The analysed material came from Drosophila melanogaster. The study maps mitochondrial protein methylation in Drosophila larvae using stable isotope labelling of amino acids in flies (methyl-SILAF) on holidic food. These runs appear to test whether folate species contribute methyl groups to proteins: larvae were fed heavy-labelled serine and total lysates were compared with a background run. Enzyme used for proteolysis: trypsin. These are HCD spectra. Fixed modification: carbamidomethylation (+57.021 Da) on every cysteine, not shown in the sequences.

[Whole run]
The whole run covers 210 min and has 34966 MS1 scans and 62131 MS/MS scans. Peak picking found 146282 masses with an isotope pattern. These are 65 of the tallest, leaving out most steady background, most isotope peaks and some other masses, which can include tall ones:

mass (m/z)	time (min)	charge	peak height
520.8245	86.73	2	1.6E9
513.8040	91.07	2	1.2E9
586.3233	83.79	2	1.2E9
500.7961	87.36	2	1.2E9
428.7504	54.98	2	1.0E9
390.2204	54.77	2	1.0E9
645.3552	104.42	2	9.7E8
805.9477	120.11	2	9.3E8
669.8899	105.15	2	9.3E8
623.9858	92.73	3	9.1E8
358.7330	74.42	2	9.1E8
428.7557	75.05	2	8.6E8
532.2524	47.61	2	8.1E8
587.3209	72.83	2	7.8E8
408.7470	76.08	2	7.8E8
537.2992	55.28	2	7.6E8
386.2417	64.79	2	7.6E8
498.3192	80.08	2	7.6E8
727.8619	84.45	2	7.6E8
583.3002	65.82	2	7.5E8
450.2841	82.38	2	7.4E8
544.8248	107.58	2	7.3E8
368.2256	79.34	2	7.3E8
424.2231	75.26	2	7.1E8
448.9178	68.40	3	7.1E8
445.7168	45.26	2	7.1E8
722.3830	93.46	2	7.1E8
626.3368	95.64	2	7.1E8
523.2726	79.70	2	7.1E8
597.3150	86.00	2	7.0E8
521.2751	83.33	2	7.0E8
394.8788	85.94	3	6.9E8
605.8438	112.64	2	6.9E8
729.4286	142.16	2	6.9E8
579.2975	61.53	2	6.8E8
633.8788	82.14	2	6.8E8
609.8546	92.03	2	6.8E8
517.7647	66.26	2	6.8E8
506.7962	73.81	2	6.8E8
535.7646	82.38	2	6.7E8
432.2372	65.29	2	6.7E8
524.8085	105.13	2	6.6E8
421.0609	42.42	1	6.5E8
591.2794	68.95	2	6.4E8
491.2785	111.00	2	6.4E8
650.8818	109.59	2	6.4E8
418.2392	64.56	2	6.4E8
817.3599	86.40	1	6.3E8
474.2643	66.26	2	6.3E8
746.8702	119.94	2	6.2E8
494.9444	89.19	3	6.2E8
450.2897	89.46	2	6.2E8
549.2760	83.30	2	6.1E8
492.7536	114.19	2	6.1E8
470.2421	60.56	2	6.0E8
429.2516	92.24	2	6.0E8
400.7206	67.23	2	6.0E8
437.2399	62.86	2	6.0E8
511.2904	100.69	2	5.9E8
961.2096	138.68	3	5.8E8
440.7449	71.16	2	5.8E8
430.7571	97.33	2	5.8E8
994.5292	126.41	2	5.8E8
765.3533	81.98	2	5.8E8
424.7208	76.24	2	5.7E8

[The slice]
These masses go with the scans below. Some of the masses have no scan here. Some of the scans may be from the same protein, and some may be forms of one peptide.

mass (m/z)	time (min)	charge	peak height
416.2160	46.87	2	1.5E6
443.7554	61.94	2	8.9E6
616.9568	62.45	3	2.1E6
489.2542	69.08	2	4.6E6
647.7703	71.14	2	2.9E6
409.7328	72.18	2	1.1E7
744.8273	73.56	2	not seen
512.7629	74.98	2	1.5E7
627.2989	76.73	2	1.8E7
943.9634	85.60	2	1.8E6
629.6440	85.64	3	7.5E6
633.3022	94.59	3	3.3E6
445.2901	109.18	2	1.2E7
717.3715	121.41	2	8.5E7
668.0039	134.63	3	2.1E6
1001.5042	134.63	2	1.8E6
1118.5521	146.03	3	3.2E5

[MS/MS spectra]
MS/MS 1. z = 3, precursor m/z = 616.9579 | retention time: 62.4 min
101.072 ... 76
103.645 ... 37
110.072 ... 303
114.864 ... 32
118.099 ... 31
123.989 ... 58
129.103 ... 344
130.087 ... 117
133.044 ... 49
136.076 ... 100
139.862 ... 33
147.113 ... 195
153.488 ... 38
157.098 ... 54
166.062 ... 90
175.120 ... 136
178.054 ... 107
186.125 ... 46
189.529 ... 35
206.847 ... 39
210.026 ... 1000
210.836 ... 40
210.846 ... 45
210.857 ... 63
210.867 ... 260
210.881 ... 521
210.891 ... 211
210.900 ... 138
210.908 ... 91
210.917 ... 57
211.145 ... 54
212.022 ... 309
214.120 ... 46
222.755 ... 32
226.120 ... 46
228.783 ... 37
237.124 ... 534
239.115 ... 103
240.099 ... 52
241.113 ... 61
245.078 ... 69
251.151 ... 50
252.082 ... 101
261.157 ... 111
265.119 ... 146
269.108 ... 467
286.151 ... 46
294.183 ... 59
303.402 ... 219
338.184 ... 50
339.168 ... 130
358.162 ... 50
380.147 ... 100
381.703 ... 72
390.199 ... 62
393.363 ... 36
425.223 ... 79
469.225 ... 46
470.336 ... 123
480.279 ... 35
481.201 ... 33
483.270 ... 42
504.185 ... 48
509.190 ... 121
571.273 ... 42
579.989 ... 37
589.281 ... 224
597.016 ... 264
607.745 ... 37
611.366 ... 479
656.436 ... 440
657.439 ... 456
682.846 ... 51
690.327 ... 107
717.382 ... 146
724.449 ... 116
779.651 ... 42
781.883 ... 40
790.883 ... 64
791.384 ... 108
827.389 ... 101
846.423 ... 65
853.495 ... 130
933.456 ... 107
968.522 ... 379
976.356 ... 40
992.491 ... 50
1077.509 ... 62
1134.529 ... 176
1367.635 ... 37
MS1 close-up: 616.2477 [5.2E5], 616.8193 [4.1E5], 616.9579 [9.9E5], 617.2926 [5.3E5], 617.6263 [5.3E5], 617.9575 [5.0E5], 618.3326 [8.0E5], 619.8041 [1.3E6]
Top candidate: MHTDLSSHLHTPACNK
Match confidence: high, 99%
Assigned peaks: imm(H) = 110.072, y1-H2O = 129.103, y1-NH3 = 130.087, imm(C(cam)) = 133.044, y1 = 147.113, a2 = 241.113, y2 = 261.157, b2 = 269.108, b10-H2O(2+) = 571.273, y5 = 589.281, y12(2+) = 682.846, y6 = 690.327, y14-H2O(2+) = 781.883, y14(2+) = 790.883, y14(2+) M+1 = 791.384, y7 = 827.389
Probable co-eluting peptide: VGGSSEVEVNEK [z=2] - b2 = 157.098, b3 = 214.120, y3 = 390.199, y6 = 717.382, y7 = 846.423, y8 = 933.456, y10 = 1077.509, y11 = 1134.529

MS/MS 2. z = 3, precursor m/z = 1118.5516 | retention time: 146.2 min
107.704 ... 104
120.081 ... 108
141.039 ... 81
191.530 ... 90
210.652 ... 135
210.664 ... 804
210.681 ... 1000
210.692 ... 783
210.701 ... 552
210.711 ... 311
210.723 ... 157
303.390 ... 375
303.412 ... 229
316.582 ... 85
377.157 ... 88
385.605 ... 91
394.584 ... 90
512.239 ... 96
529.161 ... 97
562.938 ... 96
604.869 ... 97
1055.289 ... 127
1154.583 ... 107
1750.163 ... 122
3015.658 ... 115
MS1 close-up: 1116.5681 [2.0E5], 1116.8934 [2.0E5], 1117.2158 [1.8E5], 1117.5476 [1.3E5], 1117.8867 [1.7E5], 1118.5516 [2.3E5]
Top candidate: unidentified

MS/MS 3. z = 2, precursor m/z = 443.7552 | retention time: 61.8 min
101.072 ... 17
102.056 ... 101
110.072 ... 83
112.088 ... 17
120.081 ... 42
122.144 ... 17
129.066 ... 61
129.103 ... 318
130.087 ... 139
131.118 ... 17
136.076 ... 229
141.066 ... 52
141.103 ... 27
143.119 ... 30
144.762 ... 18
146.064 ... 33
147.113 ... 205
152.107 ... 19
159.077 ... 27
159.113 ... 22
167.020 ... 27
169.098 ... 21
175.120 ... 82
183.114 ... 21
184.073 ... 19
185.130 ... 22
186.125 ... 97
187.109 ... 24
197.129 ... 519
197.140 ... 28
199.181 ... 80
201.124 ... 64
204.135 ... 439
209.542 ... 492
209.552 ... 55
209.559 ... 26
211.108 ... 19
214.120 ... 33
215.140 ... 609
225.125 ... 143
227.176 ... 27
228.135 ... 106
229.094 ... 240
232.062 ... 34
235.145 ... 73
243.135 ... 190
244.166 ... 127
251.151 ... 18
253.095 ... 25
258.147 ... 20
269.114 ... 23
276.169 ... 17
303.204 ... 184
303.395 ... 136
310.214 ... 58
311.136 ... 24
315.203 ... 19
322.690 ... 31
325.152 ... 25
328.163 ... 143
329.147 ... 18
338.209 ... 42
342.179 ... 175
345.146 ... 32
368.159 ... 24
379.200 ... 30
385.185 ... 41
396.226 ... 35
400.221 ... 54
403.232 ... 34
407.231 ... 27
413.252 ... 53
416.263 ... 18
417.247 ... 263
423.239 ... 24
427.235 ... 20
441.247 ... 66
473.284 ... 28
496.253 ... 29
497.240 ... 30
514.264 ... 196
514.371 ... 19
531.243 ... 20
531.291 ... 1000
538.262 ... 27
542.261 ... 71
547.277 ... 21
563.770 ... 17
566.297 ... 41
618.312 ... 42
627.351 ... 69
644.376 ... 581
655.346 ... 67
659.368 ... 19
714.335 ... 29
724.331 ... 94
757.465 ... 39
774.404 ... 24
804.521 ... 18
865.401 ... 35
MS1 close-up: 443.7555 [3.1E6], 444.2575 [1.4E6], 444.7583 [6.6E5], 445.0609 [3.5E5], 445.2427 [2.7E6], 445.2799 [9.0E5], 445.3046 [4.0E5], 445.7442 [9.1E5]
Top candidate: ELINNVGK
Match confidence: high, 99%
Assigned peaks: a1 = 102.056, y1-H2O = 129.103, y1-NH3 = 130.087, y1 = 147.113, y2-H2O = 186.125, y2-NH3 = 187.109, int. LI-CO = 199.181, y2 = 204.135, int. NV = 214.120, a2 = 215.140, b2-H2O = 225.125, int. LI = 227.176, int. IN = 228.135, int. NN = 229.094, b2 = 243.135, y3 = 303.204, y6(2+) = 322.690, int. NNV = 328.163, b3-H2O = 338.209, int. INN = 342.179, int. NNVG = 385.185, y4-NH3 = 400.221, y4 = 417.247, int. INNV = 441.247, y5-NH3 = 514.264, y5 = 531.291, b5-H2O = 566.297, y6-NH3 = 627.351, y6 = 644.376, y7 = 757.465

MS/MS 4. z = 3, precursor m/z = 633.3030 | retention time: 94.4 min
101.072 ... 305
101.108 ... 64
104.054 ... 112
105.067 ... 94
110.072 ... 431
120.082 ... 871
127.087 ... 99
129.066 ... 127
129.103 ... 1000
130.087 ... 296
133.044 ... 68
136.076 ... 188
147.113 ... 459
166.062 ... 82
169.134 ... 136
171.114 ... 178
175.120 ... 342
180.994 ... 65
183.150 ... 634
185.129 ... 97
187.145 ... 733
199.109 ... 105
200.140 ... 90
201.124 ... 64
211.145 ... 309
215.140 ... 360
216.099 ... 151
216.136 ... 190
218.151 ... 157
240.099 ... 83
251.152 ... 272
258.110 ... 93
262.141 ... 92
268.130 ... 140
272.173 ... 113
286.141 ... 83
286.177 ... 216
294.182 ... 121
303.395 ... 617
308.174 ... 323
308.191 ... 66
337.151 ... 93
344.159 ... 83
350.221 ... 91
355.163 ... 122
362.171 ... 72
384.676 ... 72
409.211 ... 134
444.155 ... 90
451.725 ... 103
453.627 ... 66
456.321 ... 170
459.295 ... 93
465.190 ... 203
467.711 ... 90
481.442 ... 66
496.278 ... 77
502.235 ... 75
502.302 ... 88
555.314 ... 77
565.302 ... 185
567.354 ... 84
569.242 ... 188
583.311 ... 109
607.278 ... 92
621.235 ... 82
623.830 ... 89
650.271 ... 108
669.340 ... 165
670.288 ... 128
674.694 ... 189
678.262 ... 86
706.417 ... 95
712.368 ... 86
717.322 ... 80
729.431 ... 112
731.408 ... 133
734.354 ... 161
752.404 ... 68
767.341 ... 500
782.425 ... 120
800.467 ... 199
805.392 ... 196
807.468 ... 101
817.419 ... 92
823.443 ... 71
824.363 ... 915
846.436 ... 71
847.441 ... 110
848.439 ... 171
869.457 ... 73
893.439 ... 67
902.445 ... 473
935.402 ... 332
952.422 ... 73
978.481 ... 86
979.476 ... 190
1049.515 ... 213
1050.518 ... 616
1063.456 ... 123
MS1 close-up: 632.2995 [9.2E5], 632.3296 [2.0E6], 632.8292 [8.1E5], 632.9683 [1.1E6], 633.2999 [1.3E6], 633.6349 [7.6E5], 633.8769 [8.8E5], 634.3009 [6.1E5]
Top candidate: PLPTSSFSQQGPTCFDK isolated at M+1
Match confidence: high, 99%
Assigned peaks: imm(Q) = 101.072, imm(K) = 101.108, imm(F) = 120.082, y1-H2O = 129.103, y1-NH3 = 130.087, imm(C(cam)) = 133.044, y1 = 147.113, a2 = 183.150, b2 = 211.145, y2 = 262.141, int. PTS-H2O = 268.130, int. PTS = 286.141, int. SQQ = 344.159, y3 = 409.211, y8-H2O(2+) = 467.711, b5 = 496.278, a6 = 555.314, b6-H2O = 565.302, y4 = 569.242, b6 = 583.311, int. PTSSFS = 607.278, int. PTCFD = 621.235, y5 = 670.288, b7-H2O = 712.368, y6 = 767.341, b8 = 817.419, y7 = 824.363, y8-NH3 = 935.402, y8 = 952.422, y9-NH3 = 1063.456

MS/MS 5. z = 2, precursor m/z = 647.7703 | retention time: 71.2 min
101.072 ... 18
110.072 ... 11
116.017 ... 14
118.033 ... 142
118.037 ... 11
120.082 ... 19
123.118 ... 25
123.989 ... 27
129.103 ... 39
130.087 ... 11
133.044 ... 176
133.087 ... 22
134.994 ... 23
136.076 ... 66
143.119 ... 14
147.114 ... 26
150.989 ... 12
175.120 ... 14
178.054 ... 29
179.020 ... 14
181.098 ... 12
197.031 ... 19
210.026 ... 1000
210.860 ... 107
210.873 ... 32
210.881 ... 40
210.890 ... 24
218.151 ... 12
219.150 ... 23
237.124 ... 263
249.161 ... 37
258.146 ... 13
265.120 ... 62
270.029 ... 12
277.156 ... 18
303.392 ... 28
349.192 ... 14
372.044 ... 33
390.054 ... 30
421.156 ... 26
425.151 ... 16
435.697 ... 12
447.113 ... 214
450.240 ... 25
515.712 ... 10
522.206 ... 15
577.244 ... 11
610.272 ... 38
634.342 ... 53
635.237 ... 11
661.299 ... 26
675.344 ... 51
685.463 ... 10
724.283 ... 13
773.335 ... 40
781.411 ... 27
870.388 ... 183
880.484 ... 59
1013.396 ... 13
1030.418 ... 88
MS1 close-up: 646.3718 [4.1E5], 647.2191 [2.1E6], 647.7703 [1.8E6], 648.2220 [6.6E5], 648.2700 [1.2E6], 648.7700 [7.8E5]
Top candidate: TYCPYCTMAK
Match confidence: high, 99%
Assigned peaks: y1-H2O = 129.103, y1-NH3 = 130.087, imm(C(cam)) = 133.044, imm(Y) = 136.076, y1 = 147.114, y2 = 218.151, a2 = 237.124, b2 = 265.120, y3 = 349.192, int. YCP = 421.156, b3 = 425.151, y7(2+) = 435.697, y4 = 450.240, y8(2+) = 515.712, b4 = 522.206, y5 = 610.272, int. PYCTMA = 724.283, y6 = 773.335, y7 = 870.388, y8-NH3 = 1013.396, y8 = 1030.418

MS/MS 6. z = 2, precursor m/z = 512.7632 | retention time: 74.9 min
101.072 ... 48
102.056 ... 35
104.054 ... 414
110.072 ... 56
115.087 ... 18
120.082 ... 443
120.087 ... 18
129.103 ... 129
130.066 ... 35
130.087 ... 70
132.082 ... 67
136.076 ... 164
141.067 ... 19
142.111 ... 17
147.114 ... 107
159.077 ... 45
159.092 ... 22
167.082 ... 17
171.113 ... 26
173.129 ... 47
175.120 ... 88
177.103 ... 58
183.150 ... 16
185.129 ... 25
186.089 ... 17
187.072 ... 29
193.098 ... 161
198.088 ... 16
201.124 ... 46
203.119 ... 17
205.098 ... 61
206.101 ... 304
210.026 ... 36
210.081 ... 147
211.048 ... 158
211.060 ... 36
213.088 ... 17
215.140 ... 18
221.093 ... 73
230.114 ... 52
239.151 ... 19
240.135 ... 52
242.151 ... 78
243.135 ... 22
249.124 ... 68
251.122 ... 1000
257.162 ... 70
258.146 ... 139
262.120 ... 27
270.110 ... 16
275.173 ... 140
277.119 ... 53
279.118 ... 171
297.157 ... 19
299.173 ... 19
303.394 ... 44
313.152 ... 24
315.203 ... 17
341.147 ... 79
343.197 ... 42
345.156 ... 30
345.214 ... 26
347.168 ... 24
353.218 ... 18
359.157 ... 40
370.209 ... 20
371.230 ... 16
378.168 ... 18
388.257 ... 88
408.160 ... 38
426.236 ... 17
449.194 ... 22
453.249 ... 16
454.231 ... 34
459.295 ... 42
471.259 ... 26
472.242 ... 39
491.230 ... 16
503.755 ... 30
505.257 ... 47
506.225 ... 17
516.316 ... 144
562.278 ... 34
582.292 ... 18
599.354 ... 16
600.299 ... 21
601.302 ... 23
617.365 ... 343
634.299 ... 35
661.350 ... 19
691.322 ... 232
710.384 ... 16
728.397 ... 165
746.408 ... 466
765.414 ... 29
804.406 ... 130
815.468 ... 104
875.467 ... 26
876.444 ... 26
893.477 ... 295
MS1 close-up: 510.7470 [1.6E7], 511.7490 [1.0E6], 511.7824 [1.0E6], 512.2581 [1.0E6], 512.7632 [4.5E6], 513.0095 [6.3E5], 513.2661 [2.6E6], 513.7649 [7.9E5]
Top candidate: MFETGALQK
Match confidence: high, 99%
Assigned peaks: imm(Q) = 101.072, imm(E) = 102.056, imm(M) = 104.054, imm(F) = 120.082, y1-H2O = 129.103, y1-NH3 = 130.087, int. TG-H2O = 141.067, y1 = 147.114, int. TG = 159.077, int. AL = 185.129, int. TGA = 230.114, int. LQ = 242.151, int. FE-CO = 249.124, a2 = 251.122, y2-H2O = 257.162, y2-NH3 = 258.146, y2 = 275.173, int. FE = 277.119, b2 = 279.118, int. TGAL = 343.197, int. ETGA = 359.157, int. GALQ = 370.209, y3-NH3 = 371.230, int. FET = 378.168, y3 = 388.257, b3 = 408.160, y4 = 459.295, p-H2O(2+) = 503.755, y5 = 516.316, y6-H2O = 599.354, y6 = 617.365, y7-H2O = 728.397, y7 = 746.408, y8-H2O = 875.467, y8-NH3 = 876.444, y8 = 893.477
Probable co-eluting peptide: GYLGECGIR [z=2] - y1 = 175.120, b2 = 221.093, y4 = 505.257, y5 = 634.299, y6 = 691.322, y7 = 804.406

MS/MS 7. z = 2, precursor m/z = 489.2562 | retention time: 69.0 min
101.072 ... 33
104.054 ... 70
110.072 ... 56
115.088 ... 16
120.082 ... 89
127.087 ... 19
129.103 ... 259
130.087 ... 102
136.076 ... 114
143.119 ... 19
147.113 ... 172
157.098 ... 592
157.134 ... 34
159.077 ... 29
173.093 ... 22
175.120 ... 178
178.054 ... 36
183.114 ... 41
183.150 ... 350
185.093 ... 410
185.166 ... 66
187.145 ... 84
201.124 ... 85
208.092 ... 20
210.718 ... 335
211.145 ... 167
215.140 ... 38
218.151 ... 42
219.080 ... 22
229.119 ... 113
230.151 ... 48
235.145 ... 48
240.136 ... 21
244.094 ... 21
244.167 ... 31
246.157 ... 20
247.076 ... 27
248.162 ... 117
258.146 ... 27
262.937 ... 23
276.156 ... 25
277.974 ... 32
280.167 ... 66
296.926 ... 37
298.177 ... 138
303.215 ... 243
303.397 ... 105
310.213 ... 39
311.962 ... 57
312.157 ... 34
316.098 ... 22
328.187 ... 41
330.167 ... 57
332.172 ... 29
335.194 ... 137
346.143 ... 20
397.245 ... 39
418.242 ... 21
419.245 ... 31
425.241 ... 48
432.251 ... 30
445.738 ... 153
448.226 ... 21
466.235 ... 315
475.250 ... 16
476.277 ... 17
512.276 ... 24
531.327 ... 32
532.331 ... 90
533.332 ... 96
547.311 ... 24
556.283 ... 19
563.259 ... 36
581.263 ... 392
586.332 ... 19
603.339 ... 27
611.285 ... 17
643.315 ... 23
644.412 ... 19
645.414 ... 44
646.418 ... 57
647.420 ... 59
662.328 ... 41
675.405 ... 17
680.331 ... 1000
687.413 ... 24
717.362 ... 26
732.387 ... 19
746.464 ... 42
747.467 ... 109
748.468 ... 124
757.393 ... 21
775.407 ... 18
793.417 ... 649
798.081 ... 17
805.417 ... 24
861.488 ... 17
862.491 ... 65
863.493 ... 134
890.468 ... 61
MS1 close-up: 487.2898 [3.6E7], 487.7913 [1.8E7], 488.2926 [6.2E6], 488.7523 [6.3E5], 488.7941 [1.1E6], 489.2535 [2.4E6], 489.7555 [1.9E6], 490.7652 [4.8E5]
Top candidate: SPIVDMSTK
Match confidence: high, 99%
Assigned peaks: imm(M) = 104.054, y1-H2O = 129.103, y1-NH3 = 130.087, y1 = 147.113, a2 = 157.098, int. PI-CO = 183.150, b2 = 185.093, int. PI = 211.145, int. MS = 219.080, y2-H2O = 230.151, int. DM = 247.076, y2 = 248.162, b3-H2O = 280.167, b3 = 298.177, int. PIV = 310.213, int. IVD = 328.187, y3 = 335.194, int. VDM = 346.143, b4 = 397.245, int. PIVD = 425.241, y8(2+) = 445.738, y4-H2O = 448.226, y4 = 466.235, b5 = 512.276, int. PIVDM = 556.283, y5 = 581.263, b6 = 643.315, y6 = 680.331, y7-H2O = 775.407, y7 = 793.417, y8 = 890.468

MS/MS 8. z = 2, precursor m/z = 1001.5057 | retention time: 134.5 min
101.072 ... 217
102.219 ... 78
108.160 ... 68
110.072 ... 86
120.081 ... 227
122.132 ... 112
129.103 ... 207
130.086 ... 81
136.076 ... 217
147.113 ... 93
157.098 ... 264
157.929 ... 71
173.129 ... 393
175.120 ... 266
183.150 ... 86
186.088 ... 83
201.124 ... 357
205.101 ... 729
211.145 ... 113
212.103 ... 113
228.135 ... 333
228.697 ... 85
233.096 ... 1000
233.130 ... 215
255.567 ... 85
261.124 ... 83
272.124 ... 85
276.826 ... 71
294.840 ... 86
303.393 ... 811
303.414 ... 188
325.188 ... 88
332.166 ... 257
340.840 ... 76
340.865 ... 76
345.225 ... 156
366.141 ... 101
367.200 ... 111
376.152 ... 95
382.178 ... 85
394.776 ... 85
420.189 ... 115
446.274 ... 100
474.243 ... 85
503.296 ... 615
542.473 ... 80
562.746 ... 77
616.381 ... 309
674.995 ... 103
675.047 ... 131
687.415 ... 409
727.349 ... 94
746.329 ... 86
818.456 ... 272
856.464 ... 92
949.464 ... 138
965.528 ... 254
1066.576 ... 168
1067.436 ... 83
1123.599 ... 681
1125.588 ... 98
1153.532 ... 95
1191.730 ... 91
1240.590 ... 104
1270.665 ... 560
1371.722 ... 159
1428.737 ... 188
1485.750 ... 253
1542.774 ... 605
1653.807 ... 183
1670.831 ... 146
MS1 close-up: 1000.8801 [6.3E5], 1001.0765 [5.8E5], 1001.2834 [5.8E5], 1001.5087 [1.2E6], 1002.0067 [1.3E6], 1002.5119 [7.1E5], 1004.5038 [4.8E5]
Top candidate: TMVQGGGTFGTFMAIGTGIR
Match confidence: high, 99%
Assigned peaks: imm(Q) = 101.072, imm(F) = 120.081, y1 = 175.120, int. QG = 186.088, a2 = 205.101, int. VQ = 228.135, b2 = 233.096, b3 = 332.166, y3 = 345.225, y4 = 446.274, y5 = 503.296, y6 = 616.381, y7 = 687.415, y8 = 818.456, y9 = 965.528, y10 = 1066.576, y11 = 1123.599, y12 = 1270.665, y13 = 1371.722, y14 = 1428.737, y15 = 1485.750, y16 = 1542.774, y17-NH3 = 1653.807, y17 = 1670.831

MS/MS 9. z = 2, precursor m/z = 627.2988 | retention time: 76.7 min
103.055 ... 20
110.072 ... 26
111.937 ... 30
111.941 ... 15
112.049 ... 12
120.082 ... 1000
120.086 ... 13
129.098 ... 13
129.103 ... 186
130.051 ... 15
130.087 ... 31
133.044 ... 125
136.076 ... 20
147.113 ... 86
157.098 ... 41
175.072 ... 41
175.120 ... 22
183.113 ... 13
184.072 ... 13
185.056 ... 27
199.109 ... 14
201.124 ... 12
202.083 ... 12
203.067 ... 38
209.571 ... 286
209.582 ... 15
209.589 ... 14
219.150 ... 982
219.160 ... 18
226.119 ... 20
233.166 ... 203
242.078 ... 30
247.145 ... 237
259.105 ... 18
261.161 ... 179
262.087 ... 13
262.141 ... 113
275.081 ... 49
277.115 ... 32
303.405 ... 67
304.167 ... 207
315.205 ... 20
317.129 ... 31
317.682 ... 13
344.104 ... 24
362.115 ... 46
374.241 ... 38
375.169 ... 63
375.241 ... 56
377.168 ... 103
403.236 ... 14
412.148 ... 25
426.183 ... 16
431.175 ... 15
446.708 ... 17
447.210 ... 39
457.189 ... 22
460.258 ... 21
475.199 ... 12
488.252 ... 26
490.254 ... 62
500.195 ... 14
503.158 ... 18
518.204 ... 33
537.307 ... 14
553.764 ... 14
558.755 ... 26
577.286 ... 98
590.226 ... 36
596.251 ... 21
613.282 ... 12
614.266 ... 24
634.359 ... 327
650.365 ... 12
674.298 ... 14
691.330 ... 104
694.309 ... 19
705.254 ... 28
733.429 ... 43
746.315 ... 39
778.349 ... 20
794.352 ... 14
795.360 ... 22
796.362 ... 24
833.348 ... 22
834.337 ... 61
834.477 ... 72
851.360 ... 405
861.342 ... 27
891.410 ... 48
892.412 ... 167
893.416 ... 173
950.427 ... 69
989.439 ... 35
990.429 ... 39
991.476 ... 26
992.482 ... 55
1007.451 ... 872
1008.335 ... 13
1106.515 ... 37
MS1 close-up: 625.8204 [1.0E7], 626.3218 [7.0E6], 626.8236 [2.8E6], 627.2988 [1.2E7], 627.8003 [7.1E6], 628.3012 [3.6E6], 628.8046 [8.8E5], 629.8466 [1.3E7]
Top candidate: FVGVCNSIDDK
Match confidence: high, 99%
Assigned peaks: imm(F) = 120.082, y1-H2O = 129.103, y1-NH3 = 130.087, imm(C(cam)) = 133.044, y1 = 147.113, int. VG = 157.098, int. SI-H2O = 183.113, int. NS-H2O = 184.072, int. SI = 201.124, int. NS = 202.083, a2 = 219.150, b2 = 247.145, y2 = 262.141, int. CN = 275.081, b3 = 304.167, int. GVC = 317.129, int. CNS-H2O = 344.104, int. CNS = 362.115, a4 = 375.241, y3 = 377.168, b4 = 403.236, y7(2+) = 426.183, int. GVCN = 431.175, int. CNSI = 475.199, y4 = 490.254, y10(2+) = 553.764, y5 = 577.286, y6-NH3 = 674.298, y6 = 691.330, y7-H2O = 833.348, y7-NH3 = 834.337, y7 = 851.360, y8 = 950.427, y9-H2O = 989.439, y9-NH3 = 990.429, y9 = 1007.451, y10 = 1106.515

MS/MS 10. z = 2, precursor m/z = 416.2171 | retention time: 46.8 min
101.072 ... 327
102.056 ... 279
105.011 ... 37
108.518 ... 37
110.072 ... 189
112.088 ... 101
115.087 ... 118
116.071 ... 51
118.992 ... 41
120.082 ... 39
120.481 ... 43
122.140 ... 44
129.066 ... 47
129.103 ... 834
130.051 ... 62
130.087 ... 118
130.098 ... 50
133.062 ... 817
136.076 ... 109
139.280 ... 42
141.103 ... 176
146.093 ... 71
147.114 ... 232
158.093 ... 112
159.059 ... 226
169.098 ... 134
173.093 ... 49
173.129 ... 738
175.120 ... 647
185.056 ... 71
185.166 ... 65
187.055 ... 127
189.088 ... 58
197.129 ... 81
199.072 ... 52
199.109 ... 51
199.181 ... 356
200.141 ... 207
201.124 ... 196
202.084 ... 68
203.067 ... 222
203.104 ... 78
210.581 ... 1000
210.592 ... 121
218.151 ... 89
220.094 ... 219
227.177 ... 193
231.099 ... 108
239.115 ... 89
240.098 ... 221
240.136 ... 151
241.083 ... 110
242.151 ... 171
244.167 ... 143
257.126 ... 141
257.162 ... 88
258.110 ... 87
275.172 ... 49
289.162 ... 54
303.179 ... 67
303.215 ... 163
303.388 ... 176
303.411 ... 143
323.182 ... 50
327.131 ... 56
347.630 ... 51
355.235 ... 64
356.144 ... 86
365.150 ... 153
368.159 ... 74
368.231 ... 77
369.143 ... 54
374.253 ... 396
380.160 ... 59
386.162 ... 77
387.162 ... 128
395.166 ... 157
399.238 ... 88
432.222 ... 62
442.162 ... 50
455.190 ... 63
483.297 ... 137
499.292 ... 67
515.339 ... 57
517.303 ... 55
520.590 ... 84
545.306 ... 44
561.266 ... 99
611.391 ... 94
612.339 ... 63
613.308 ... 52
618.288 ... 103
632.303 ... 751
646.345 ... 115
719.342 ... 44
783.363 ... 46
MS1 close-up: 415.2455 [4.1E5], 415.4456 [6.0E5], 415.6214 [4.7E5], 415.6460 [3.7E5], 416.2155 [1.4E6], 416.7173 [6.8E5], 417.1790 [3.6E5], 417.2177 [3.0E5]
Top candidate: LLQQESN
Match confidence: medium, 75%
Assigned peaks: imm(Q) = 101.072, imm(E) = 102.056, y1 = 133.062, a2 = 199.181, y2-H2O = 202.084, y2-NH3 = 203.067, y2 = 220.094, b2 = 227.177, b3 = 355.235, b4 = 483.297, b5 = 612.339

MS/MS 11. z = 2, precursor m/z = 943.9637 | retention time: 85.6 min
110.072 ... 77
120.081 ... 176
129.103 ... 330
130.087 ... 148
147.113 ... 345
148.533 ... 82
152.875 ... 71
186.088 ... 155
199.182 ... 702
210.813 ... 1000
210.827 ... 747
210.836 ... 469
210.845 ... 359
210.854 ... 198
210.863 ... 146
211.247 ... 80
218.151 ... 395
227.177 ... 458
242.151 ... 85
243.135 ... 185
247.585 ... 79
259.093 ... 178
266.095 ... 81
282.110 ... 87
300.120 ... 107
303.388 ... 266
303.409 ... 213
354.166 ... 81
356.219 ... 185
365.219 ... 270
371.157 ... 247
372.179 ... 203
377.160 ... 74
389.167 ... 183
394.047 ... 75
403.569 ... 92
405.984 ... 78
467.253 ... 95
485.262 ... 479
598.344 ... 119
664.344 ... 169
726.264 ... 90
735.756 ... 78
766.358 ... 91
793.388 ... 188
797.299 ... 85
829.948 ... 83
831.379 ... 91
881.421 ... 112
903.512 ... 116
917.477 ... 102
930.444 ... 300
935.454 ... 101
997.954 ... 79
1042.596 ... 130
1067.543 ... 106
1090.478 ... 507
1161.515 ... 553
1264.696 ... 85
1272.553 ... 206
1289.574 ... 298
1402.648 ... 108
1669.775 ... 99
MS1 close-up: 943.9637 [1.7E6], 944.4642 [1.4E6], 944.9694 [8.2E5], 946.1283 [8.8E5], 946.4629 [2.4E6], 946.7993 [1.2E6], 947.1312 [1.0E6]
Top candidate: LIEELQACHENNAFAK
Match confidence: high, 99%
Assigned peaks: imm(H) = 110.072, imm(F) = 120.081, y1-H2O = 129.103, y1-NH3 = 130.087, y1 = 147.113, int. NA = 186.088, a2 = 199.182, y2 = 218.151, b2 = 227.177, int. LQ = 242.151, int. IE = 243.135, int. EE = 259.093, int. IEE-H2O = 354.166, b3 = 356.219, y3 = 365.219, int. IEE = 372.179, b4-H2O = 467.253, b4 = 485.262, b5 = 598.344, y6 = 664.344, y13(2+) = 766.358, y7 = 793.388, y8 = 930.444, p-NH3(2+) = 935.454, y9 = 1090.478, y10 = 1161.515, y11-NH3 = 1272.553, y11 = 1289.574, y12 = 1402.648, b14 = 1669.775

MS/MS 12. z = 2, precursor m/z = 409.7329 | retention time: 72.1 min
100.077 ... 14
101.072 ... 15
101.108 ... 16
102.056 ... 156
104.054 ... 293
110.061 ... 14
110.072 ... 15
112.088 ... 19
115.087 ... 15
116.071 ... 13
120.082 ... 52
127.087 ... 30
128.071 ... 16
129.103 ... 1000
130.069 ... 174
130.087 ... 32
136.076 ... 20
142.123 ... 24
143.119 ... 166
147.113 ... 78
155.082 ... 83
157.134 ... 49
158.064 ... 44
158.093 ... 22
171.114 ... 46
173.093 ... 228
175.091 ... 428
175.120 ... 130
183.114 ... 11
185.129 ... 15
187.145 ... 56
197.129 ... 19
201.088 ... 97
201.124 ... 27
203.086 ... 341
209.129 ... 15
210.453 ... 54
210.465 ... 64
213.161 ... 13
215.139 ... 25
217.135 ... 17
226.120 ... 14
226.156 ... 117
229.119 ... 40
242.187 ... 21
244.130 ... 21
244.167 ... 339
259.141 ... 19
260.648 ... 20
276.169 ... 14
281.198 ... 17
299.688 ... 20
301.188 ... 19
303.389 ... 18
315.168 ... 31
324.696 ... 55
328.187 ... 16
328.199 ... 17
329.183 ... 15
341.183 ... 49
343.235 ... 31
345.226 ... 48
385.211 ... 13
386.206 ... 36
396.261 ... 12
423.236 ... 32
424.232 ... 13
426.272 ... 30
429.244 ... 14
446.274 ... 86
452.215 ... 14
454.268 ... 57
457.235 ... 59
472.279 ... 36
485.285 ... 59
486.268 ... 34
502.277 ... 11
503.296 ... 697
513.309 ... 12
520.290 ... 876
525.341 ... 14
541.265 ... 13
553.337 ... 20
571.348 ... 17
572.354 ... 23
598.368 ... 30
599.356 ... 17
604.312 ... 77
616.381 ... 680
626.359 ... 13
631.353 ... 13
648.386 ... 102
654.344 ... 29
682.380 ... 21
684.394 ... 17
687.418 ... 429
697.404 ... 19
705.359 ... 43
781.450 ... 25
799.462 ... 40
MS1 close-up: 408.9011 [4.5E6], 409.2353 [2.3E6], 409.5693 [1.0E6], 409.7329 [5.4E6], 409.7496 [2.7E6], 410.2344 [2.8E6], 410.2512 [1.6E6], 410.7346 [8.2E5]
Compared with scan 8, this peptide measures about 1183.55 Da lighter. Recurring here: scan 8's y1, y3, y4, y5, y6 and y7.
Top candidate: MAIGTGIR
Match confidence: high, 99%
Assigned peaks: imm(M) = 104.054, imm(R-NH3) = 112.088, y1-NH3 = 158.093, a2 = 175.091, y1 = 175.120, b2 = 203.086, y6-H2O(2+) = 299.688, y3-NH3 = 328.199, int. IGTG = 329.183, y3 = 345.226, y4-NH3 = 429.244, y4 = 446.274, y5-H2O = 485.285, y5-NH3 = 486.268, y5 = 503.296, y6-H2O = 598.368, y6-NH3 = 599.356, y6 = 616.381, y7 = 687.418

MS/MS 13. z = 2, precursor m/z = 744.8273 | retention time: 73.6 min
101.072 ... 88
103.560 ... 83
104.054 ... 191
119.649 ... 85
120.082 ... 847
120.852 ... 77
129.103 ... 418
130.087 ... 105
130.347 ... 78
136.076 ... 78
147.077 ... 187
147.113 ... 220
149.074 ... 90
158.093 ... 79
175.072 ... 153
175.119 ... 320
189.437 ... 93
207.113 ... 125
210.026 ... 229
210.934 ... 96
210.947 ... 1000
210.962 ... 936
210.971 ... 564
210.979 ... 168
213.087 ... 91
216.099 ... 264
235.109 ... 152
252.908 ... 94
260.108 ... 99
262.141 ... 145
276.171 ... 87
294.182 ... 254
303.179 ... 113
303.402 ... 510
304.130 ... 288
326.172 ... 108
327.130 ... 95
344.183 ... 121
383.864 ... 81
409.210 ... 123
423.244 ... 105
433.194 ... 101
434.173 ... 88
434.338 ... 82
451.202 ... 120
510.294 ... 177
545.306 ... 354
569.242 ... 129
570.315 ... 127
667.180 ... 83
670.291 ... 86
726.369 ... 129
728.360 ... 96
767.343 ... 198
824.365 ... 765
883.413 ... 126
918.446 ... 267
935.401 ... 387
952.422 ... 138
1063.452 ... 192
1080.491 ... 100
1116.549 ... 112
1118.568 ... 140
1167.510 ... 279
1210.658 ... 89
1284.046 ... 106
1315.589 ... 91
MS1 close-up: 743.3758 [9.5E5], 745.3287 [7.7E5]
Top candidate: SSFSQQGPTCFDK
Match confidence: high, 99%
Assigned peaks: imm(Q) = 101.072, imm(F) = 120.082, y1-H2O = 129.103, y1-NH3 = 130.087, a2 = 147.077, y1 = 147.113, b2 = 175.072, y2 = 262.141, b3-H2O = 304.130, y3 = 409.210, y4 = 569.242, y5 = 670.291, y6 = 767.343, y7 = 824.365, y8-NH3 = 935.401, y8 = 952.422, y9-NH3 = 1063.452, y9 = 1080.491, y10 = 1167.510

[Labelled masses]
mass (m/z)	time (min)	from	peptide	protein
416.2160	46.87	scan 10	LLQQESN (uncertain)	COX assembly mitochondrial protein (B7Z0J4), if the peptide is right
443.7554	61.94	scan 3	ELINNVGK	Reactive oxygen species modulator 1 (Q9VUM2)
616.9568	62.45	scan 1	MHTDLSSHLHTPACNK	COX assembly mitochondrial protein (B7Z0J4)
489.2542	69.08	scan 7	SPIVDMSTK	Grx1
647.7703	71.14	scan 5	TYCPYCTMAK	Grx1
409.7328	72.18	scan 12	MAIGTGIR	Reactive oxygen species modulator 1 (Q9VUM2)
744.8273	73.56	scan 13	SSFSQQGPTCFDK	Reactive oxygen species modulator 1 (Q9VUM2)
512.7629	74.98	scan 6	MFETGALQK	Grx1
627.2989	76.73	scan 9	FVGVCNSIDDK	COX assembly mitochondrial protein (B7Z0J4)
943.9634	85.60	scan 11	LIEELQACHENNAFAK	COX assembly mitochondrial protein (B7Z0J4)
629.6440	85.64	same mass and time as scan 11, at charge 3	LIEELQACHENNAFAK	COX assembly mitochondrial protein (B7Z0J4)
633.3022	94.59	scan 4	PLPTSSFSQQGPTCFDK isolated at M+1	Reactive oxygen species modulator 1 (Q9VUM2)
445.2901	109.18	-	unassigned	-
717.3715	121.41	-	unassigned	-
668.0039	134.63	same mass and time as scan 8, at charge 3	TMVQGGGTFGTFMAIGTGIR	Reactive oxygen species modulator 1 (Q9VUM2)
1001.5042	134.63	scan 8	TMVQGGGTFGTFMAIGTGIR	Reactive oxygen species modulator 1 (Q9VUM2)
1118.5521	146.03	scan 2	unassigned	-

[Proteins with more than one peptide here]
- Scans 1, 9 and 11: 3 peptides of COX assembly mitochondrial protein (CG9288, B7Z0J4). These scans cover residues 1-43 of its 80 residues. Scan 10 may belong here too.
- Scans 3, 4, 8, 12 and 13: 5 peptides of Reactive oxygen species modulator 1 (Dmel\CG6878, Q9VUM2). These scans cover residues 2-18 and 51-78 of its 79 residues.
- Scans 5, 6 and 7: 3 peptides of Glutaredoxin-2, mitochondrial (Grx1, Q9VVT6). These scans cover residues 10-18, 38-47 and 103-111 of its 114 residues.